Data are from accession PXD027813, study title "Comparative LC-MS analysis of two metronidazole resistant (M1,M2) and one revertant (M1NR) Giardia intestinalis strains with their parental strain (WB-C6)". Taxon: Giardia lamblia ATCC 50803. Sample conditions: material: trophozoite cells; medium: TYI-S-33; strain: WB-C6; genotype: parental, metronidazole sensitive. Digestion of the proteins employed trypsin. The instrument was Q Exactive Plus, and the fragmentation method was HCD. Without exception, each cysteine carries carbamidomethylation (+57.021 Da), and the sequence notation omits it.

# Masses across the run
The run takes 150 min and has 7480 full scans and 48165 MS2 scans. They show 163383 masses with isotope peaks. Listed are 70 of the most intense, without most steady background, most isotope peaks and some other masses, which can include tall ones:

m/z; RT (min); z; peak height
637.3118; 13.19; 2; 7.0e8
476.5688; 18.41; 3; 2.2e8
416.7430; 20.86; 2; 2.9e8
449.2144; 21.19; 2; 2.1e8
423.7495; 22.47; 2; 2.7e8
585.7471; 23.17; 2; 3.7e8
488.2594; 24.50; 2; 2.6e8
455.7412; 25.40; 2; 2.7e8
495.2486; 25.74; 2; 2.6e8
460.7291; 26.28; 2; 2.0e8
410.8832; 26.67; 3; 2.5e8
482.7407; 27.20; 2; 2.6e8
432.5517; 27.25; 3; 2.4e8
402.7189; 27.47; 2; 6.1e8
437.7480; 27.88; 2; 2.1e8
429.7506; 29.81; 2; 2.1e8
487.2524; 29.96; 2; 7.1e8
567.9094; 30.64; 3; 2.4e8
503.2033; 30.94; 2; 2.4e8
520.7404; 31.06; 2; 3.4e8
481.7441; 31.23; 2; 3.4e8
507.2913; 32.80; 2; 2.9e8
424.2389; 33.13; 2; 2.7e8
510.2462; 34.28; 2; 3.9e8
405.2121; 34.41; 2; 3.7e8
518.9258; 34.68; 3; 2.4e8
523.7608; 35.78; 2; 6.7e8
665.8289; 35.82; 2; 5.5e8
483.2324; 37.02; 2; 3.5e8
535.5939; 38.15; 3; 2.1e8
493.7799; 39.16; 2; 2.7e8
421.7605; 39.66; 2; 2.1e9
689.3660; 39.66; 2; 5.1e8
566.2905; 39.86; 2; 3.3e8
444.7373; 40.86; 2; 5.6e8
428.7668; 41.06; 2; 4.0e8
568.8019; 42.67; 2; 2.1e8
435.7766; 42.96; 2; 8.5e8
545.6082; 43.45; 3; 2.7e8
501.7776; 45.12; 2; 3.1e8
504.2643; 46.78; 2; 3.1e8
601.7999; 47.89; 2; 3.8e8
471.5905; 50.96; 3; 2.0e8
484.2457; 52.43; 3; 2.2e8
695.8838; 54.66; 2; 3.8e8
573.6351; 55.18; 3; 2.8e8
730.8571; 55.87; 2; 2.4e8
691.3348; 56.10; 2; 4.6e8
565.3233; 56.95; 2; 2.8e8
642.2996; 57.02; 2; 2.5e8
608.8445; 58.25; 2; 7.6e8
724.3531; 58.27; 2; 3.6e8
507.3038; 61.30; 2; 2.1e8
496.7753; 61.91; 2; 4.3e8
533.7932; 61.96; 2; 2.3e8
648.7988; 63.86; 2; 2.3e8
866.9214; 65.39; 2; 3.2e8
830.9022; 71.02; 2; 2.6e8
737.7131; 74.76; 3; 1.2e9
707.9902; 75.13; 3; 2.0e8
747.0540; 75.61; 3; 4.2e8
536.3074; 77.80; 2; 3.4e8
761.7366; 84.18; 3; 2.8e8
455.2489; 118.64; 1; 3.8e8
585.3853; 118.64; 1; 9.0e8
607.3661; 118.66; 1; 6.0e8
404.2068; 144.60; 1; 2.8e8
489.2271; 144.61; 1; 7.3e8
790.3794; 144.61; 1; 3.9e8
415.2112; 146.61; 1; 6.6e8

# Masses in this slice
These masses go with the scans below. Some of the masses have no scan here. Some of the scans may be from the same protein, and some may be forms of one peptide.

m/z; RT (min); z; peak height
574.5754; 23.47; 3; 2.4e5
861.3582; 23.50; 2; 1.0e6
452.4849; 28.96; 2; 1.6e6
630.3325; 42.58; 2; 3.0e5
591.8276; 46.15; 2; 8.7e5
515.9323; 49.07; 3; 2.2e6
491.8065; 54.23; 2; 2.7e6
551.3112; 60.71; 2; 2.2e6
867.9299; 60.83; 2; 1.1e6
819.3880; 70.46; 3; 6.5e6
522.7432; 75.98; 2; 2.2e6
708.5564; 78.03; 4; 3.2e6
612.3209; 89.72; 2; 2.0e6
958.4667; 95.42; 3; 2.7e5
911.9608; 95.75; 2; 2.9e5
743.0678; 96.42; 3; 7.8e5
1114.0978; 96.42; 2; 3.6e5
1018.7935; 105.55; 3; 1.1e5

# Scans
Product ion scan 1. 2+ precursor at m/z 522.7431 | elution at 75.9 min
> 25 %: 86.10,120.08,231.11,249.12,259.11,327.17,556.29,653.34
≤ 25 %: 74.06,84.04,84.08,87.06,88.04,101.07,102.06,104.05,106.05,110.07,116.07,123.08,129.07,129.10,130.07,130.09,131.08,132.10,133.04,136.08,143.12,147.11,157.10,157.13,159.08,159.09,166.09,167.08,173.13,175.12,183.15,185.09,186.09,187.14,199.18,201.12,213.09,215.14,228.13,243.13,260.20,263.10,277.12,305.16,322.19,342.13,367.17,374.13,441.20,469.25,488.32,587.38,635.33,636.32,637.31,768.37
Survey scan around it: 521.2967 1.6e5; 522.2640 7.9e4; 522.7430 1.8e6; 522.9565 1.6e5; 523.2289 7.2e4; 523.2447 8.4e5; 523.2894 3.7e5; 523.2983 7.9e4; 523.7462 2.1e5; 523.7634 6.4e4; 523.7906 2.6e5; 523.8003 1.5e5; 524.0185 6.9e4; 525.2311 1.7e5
Possible peptides:
  EFDPSFFR, 99%
Peak annotations:
84.04: imm. E-H2O
88.04: imm. D
102.06: a1
120.08: imm. F
157.10: internal PS-CO
167.08: internal PS-H2O
175.12: y1
185.09: internal PS
213.09: internal DP
249.12: a2
259.11: b2-H2O
263.10: internal FD
277.12: b2
305.16: y2-NH3
322.19: y2
327.17: y5^2
374.13: b3-H2O
469.25: y3
556.29: y4
635.33: y5-H2O
636.32: y5-NH3
653.34: y5
768.37: y6

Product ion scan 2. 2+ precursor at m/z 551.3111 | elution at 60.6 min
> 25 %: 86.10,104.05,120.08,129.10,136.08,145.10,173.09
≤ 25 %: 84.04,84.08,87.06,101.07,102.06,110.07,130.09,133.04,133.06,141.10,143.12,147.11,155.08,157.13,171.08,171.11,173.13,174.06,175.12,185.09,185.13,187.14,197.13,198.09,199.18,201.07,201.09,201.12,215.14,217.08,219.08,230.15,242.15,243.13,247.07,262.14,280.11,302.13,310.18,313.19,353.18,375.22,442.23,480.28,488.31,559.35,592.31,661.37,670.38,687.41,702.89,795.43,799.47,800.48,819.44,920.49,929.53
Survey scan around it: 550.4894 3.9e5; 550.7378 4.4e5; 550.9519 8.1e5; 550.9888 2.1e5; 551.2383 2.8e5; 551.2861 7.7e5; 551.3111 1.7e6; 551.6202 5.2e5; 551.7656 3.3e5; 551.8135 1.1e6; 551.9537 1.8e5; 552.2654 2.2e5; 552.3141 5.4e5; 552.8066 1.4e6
Possible peptides:
  TAEIQAILDK, 99%
Peak annotations:
84.04: imm. E-H2O
84.08: imm. K-NH3
86.10: imm. L/I
101.07: imm. Q
102.06: imm. E
129.10: y1-H2O
130.09: y1-NH3
145.10: a2
147.11: y1
155.08: b2-H2O
157.13: internal AI-CO
173.09: b2
185.13: internal AI
201.09: internal AE
215.14: internal EI-CO
242.15: internal IQ
243.13: internal EI
262.14: y2
302.13: b3
313.19: internal IQA
375.22: y3
442.23: internal AEIQ
488.31: y4
559.35: y5
670.38: y6-NH3
687.41: y6
800.48: y7
929.53: y8

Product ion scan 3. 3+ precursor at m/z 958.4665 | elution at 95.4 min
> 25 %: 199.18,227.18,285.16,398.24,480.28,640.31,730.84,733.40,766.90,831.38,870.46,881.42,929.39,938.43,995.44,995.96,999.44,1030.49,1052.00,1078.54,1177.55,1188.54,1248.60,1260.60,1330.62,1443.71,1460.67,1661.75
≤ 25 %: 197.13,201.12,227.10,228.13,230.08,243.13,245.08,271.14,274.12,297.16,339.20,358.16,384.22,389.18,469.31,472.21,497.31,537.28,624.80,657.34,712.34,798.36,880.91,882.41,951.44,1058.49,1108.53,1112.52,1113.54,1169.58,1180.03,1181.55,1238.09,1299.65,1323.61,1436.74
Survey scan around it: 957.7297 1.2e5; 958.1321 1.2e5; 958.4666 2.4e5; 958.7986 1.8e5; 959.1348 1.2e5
Possible peptides:
  LLGNVCLLNDVSNPDAFCHPVFTNR with an M+1 precursor, 99%
Peak annotations:
197.13: internal PV
199.18: a2
227.18: b2
228.13: internal LN
230.08: internal ND
271.14: internal GNV
274.12: internal CL
285.16: internal LGN
384.22: internal LGNV
398.24: b4
469.31: a5
480.28: b5-NH3
497.31: b5
537.28: y4
624.80: y10^2
640.31: b6-NH3
657.34: b6
730.84: y12^2
733.40: y6
831.38: y14^2
870.46: y7
880.91: y15^2
938.43: y16^2
995.44: y17^2
1030.49: y8
1052.00: y18^2
1108.53: y19^2
1177.55: y9
1180.03: y20-NH3^2
1188.54: y20^2
1238.09: y21^2
1248.60: y10
1323.61: y23^2
1460.67: y12
1661.75: y14

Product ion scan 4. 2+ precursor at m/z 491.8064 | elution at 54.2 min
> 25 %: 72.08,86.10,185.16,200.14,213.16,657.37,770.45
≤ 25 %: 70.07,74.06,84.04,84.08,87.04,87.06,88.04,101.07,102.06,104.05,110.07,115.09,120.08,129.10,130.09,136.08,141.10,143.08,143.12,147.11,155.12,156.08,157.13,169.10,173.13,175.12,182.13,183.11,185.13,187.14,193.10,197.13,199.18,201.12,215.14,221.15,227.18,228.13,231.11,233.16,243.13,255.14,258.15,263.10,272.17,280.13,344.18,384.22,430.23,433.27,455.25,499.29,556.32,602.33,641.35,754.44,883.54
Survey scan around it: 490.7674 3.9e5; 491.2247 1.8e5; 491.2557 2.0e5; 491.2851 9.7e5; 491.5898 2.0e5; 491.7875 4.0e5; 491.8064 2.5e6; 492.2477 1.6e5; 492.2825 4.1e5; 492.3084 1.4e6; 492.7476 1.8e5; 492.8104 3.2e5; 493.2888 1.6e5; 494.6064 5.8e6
Possible peptides:
  VLLTGNLPR, 95%
Peak annotations:
70.07: imm. P
72.08: imm. V
74.06: imm. T
86.10: imm. L/I
87.06: imm. N
175.12: y1
185.16: a2
187.14: internal LT-CO
197.13: internal LT-H2O
199.18: internal LL-CO
200.14: internal NL-CO
213.16: b2
215.14: internal LT
227.18: internal LL
228.13: internal NL
255.14: y2-NH3
272.17: y2
433.27: y8-H2O^2
499.29: y4
556.32: y5
657.37: y6
770.45: y7
883.54: y8

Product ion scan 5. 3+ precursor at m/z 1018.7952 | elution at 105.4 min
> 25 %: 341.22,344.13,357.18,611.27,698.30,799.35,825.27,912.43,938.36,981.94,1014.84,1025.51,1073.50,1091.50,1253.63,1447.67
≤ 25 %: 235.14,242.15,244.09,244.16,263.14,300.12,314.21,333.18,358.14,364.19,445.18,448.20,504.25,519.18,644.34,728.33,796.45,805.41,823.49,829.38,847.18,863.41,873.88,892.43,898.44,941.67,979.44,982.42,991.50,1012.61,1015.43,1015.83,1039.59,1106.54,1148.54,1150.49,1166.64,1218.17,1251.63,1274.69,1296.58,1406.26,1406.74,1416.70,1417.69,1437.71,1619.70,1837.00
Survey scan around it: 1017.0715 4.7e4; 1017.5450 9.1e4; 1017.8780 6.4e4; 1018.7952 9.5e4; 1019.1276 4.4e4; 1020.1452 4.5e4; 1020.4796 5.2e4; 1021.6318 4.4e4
Possible peptides:
  YVTPMDPSSLPSDSCYDLILTSYDADK with an M+1 precursor, 90%
Peak annotations:
235.14: a2
263.14: b2
333.18: y3
344.13: internal PMD
364.19: b3
445.18: internal TPMD
448.20: y4
611.27: y5
698.30: y6
799.35: y7
912.43: y8
981.94: y17^2
1025.51: y9
1073.50: b10-H2O
1091.50: b10
1253.63: y11
1416.70: y12
1417.69: y12 M+1

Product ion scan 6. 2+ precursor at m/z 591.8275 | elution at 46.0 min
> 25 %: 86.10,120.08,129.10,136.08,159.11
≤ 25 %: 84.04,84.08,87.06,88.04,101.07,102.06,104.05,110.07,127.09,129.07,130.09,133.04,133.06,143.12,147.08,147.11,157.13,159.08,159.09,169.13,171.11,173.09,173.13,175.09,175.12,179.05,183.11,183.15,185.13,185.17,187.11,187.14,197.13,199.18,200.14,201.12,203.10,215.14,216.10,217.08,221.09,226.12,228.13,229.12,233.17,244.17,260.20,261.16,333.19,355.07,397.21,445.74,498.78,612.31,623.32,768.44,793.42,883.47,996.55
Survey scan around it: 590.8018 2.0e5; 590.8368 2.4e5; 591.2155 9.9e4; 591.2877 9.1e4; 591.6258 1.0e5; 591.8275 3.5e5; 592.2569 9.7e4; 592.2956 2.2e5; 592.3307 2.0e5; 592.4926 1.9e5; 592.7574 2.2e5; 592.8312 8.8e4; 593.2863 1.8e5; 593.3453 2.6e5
Possible peptides:
  SVLDSGHLLNK, 99%
Peak annotations:
84.08: imm. K-NH3
86.10: imm. L/I
87.06: imm. N
88.04: imm. D
110.07: imm. H
129.10: y1-H2O
130.09: y1-NH3
147.11: y1
159.11: a2
187.11: b2
261.16: y2
397.21: b4-H2O
498.78: y9^2
768.44: y7
883.47: y8
996.55: y9

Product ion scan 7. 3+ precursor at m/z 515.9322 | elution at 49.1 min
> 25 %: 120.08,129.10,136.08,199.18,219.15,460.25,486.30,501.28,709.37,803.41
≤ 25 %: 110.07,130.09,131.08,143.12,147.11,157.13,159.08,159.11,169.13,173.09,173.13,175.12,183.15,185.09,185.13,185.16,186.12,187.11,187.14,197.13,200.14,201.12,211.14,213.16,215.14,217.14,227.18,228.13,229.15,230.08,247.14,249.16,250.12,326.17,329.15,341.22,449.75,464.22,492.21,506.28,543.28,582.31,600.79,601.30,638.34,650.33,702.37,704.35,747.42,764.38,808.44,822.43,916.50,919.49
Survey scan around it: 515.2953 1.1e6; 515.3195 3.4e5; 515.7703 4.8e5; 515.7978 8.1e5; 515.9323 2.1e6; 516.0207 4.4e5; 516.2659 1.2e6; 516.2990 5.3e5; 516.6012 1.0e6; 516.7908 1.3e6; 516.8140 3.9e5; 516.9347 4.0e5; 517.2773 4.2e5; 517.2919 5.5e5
Possible peptides:
  FVVDNYVAHPTQR, 99%
Peak annotations:
110.07: imm. H
120.08: imm. F
136.08: imm. Y
175.12: y1
219.15: a2
247.14: b2
329.15: internal VDN
464.22: internal HPTQ
492.21: internal VDNY
501.28: y4
543.28: y9^2
600.79: y10^2
638.34: y5
650.33: y11^2
709.37: y6
808.44: y7

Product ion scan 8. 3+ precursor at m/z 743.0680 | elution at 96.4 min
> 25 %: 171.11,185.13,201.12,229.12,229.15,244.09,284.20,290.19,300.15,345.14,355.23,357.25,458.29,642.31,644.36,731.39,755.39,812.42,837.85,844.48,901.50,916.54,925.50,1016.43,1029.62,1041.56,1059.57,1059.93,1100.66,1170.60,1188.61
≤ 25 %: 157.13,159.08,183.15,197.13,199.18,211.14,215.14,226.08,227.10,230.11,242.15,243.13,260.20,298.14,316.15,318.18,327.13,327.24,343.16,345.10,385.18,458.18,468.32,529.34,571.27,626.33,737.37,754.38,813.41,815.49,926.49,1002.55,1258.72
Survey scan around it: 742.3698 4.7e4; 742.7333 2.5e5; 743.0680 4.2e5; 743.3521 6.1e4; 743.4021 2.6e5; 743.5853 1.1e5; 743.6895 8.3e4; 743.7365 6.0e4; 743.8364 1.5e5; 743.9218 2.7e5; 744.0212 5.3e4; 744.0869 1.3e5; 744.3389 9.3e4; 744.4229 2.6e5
Possible peptides:
  AVLAIDGGDLIEGTGLSDATPIK with an M+1 precursor, 99%
Peak annotations:
157.13: internal LA-CO
159.08: internal GT
171.11: b2
183.15: internal PI-CO
185.13: internal LA
201.12: internal LS
211.14: internal PI
215.14: internal IE-CO
229.12: internal ID
243.13: internal IE
260.20: y2
284.20: b3
298.14: internal LSD-H2O
300.15: internal AID
316.15: internal LSD
327.24: a4
343.16: internal IDGG
345.10: internal DGGD
345.14: internal EGTG
355.23: b4
357.25: y3
458.29: y4
468.32: b5
529.34: y5
644.36: y6
731.39: y7
812.42: b9
813.41: y17-H2O^2
844.48: y8
901.50: y9
925.50: b10
1002.55: y10
1041.56: y11-H2O
1059.57: y11
1170.60: y12-H2O
1188.61: y12

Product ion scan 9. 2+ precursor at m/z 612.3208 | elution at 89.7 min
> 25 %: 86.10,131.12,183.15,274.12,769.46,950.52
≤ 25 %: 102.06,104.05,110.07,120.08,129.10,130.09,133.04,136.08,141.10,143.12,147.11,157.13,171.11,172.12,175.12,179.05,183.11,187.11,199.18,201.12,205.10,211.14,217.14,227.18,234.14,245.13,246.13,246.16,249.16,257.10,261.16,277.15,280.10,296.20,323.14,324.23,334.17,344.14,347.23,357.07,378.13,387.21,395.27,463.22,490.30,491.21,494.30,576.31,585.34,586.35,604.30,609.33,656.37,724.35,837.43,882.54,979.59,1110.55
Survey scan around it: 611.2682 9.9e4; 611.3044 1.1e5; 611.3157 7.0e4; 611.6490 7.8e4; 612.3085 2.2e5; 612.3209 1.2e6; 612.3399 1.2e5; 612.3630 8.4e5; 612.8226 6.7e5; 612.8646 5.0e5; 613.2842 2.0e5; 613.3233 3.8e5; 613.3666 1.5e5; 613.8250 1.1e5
Possible peptides:
  ICLLDDFISK, 99%
Peak annotations:
86.10: imm. L/I
120.08: imm. F
129.10: y1-H2O
130.09: y1-NH3
133.04: imm. C(cam)
147.11: y1
183.11: internal IS-H2O
199.18: internal LL-CO
201.12: internal IS
227.18: internal LL
234.14: y2
246.13: a2
261.16: internal FI
274.12: b2
344.14: internal LDD
347.23: y3
378.13: internal DDF
387.21: b3
463.22: internal DFIS
491.21: internal LDDF
494.30: y4
609.33: y5
724.35: y6
837.43: y7
950.52: y8
1110.55: y9

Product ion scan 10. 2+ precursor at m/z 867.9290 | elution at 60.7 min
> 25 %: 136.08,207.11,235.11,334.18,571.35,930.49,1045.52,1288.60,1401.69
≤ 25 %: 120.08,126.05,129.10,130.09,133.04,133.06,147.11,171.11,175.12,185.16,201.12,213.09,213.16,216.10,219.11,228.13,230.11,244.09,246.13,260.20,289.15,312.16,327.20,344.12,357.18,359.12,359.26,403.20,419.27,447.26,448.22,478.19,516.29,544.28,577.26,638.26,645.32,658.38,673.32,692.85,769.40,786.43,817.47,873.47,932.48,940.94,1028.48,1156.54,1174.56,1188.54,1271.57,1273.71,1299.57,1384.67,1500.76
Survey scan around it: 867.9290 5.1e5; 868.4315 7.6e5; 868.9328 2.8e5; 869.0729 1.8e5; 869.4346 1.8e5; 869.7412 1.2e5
Possible peptides:
  YAVINEDGSQSPDVLK, 99%
Peak annotations:
129.10: y1-H2O
130.09: y1-NH3
136.08: imm. Y
147.11: y1
171.11: internal AV
185.16: internal VI-CO
207.11: a2
213.09: internal PD
213.16: internal VI
216.10: internal SQ
228.13: internal IN
235.11: b2
244.09: internal NE
260.20: y2
312.16: internal PDV
327.20: internal VIN
334.18: b3
357.18: internal INE
359.12: internal NED
359.26: y3
419.27: a4
447.26: b4
544.28: b5-NH3
571.35: y5
658.38: y6
673.32: b6-NH3
769.40: y7-NH3
786.43: y7
873.47: y8
930.49: y9
1028.48: y10-NH3
1045.52: y10
1156.54: y11-H2O
1174.56: y11
1271.57: y12-NH3
1288.60: y12
1384.67: y13-NH3
1401.69: y13
1500.76: y14

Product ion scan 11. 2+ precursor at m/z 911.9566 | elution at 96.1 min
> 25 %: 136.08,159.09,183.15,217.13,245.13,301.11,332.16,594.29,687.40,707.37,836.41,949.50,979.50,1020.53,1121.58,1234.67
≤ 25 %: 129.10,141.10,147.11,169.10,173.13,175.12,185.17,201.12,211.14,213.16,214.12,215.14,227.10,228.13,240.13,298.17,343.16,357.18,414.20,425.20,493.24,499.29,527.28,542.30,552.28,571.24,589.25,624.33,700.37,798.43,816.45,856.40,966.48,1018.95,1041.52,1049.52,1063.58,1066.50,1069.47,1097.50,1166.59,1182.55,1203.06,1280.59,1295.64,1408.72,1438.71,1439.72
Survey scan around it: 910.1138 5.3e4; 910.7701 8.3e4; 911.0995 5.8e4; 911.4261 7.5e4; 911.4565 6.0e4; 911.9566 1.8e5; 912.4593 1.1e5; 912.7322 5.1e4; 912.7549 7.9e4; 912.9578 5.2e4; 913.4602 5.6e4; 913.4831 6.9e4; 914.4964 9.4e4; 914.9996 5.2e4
Possible peptides:
  GSEDSLLTALELTSGSSR, 99%
Peak annotations:
175.12: y1
245.13: y2-NH3
332.16: y3-NH3
493.24: y5
571.24: b6-H2O
589.25: b6
594.29: y6
707.37: y7
836.41: y8
856.40: b9-H2O
949.50: y9
1020.53: y10
1121.58: y11
1234.67: y12

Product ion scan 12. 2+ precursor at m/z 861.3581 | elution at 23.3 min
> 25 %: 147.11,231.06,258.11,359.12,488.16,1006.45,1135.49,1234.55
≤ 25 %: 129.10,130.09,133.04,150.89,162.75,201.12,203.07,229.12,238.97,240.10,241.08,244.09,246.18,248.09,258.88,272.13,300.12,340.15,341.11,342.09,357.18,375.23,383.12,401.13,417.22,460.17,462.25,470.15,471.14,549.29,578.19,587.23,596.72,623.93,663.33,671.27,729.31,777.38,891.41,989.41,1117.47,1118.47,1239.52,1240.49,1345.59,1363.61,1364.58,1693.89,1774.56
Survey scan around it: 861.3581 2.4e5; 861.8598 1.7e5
Possible peptides:
  DDQEVEDNNNSSEVK, 99%
Peak annotations:
129.10: y1-H2O
130.09: y1-NH3
147.11: y1
201.12: internal EV-CO
203.07: a2
229.12: internal EV
231.06: b2
240.10: internal QE-H2O
244.09: internal DQ
246.18: y2
258.11: internal QE
341.11: b3-H2O
342.09: b3-NH3
357.18: internal QEV
359.12: b3
375.23: y3
460.17: a4
462.25: y4
470.15: b4-H2O
471.14: b4-NH3
488.16: b4
549.29: y5
587.23: b5
663.33: y6
777.38: y7
891.41: y8
989.41: y9-NH3
1006.45: y9
1117.47: y10-H2O
1118.47: y10-NH3
1135.49: y10
1234.55: y11
1345.59: y12-H2O
1363.61: y12

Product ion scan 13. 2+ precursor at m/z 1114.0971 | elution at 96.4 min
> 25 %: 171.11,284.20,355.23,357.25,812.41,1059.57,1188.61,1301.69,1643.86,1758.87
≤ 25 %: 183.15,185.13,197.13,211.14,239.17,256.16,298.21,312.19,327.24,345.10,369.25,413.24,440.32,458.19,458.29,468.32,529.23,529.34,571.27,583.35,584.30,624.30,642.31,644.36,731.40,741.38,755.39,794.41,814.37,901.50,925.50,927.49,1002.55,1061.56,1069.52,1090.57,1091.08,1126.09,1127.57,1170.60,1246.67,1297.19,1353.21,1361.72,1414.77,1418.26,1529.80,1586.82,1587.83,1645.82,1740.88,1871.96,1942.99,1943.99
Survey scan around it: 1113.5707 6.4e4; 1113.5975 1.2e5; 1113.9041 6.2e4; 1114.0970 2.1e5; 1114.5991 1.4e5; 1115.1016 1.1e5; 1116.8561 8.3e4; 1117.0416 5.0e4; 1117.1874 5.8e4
Possible peptides:
  AVLAIDGGDLIEGTGLSDATPIK with an M+1 precursor, 99%
Peak annotations:
171.11: b2
183.15: internal PI-CO
185.13: internal LA
211.14: internal PI
284.20: b3
298.21: internal LAI
312.19: internal TPI
327.24: a4
345.10: internal DGGD
355.23: b4
357.25: y3
413.24: internal LAID
440.32: a5
458.29: y4
468.32: b5
529.34: y5
583.35: b6
644.36: y6
731.40: y7
794.41: b9-H2O
812.41: b9
901.50: y9
925.50: b10
927.49: y19-H2O^2
1002.55: y10
1059.57: y11
1170.60: y12-H2O
1188.61: y12
1301.69: y13
1414.77: y14
1529.80: y15
1586.82: y16
1587.83: y16 M+1
1643.86: y17
1740.88: y18-H2O
1758.87: y18
1871.96: y19
1942.99: y20
1943.99: y20 M+1

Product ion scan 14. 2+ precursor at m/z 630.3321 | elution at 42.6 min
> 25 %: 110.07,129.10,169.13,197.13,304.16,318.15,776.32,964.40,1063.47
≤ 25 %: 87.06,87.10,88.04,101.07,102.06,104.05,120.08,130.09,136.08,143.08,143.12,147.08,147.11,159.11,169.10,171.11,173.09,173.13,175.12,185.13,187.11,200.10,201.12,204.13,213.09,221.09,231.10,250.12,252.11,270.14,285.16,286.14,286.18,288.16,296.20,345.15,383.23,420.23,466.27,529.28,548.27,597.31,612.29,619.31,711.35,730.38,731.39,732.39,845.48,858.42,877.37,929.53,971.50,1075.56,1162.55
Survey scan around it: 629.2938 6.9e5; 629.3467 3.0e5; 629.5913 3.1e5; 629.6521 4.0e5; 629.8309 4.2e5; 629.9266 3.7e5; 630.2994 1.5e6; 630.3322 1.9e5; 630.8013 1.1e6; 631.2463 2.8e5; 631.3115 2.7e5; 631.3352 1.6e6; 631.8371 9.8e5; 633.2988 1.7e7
Possible peptides:
  SSIIFNHVGER with an M+1 precursor, 98%
Peak annotations:
87.06: imm. N
102.06: imm. E
110.07: imm. H
120.08: imm. F
147.08: a2
175.12: y1
270.14: b3-H2O
288.16: b3
304.16: y2
383.23: b4-H2O
597.31: y5
711.35: y6
858.42: y7
971.50: y8

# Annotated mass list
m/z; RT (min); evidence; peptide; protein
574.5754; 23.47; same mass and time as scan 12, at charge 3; DDQEVEDNNNSSEVK; 4-alpha-glucanotransferase (A0A644F3Y1)
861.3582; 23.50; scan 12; DDQEVEDNNNSSEVK; 4-alpha-glucanotransferase (A0A644F3Y1)
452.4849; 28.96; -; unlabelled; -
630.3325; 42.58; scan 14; SSIIFNHVGER with an M+1 precursor; 4-alpha-glucanotransferase (A0A644F3Y1)
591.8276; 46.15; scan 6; SVLDSGHLLNK; 4-alpha-glucanotransferase (A0A644F3Y1)
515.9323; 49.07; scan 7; FVVDNYVAHPTQR; 4-alpha-glucanotransferase (A0A644F3Y1)
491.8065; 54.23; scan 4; VLLTGNLPR; 4-alpha-glucanotransferase (A0A644F3Y1)
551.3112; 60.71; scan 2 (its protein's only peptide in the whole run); TAEIQAILDK; 5' nucleotidase family protein (A8BIF0) (rests on one peptide)
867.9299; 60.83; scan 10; YAVINEDGSQSPDVLK; 4-alpha-glucanotransferase (A0A644F3Y1)
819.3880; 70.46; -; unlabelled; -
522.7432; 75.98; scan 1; EFDPSFFR; Acid phosphatase (A8BDL2)
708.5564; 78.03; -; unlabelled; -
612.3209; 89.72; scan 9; ICLLDDFISK; Acid phosphatase (A8BDL2)
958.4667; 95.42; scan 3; LLGNVCLLNDVSNPDAFCHPVFTNR with an M+1 precursor; 4-alpha-glucanotransferase (A0A644F3Y1)
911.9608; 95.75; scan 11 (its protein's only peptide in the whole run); GSEDSLLTALELTSGSSR; Uncharacterized protein (A0A644F8M2) (rests on one peptide)
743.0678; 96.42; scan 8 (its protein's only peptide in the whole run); AVLAIDGGDLIEGTGLSDATPIK with an M+1 precursor; 5' nucleotidase family protein (A8BIF0) (rests on one peptide)
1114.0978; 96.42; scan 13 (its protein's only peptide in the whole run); AVLAIDGGDLIEGTGLSDATPIK with an M+1 precursor; 5' nucleotidase family protein (A8BIF0) (rests on one peptide)
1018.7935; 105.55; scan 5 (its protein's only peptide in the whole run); YVTPMDPSSLPSDSCYDLILTSYDADK with an M+1 precursor; 5' nucleotidase family protein (A8BIF0) (rests on one peptide)

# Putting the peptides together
- Scans 1 and 9: 2 peptides of Acid phosphatase (GL50803_0011599, A8BDL2). These scans cover residues 120-127 and 367-376 of its 395 residues.
- Scans 2, 5, 8 and 13: 3 peptides of 5' nucleotidase family protein (GL50803_0092645, A8BIF0). These scans cover residues 68-90, 189-198 and 473-499 of its 601 residues.
- Scans 3, 4, 6, 7, 10, 12 and 14: 7 peptides of 4-alpha-glucanotransferase (GL50803_008978, A0A644F3Y1). These scans cover residues 11-23, 73-88, 161-171, 257-265, 275-285, 380-394 and 935-959 of its 1198 residues.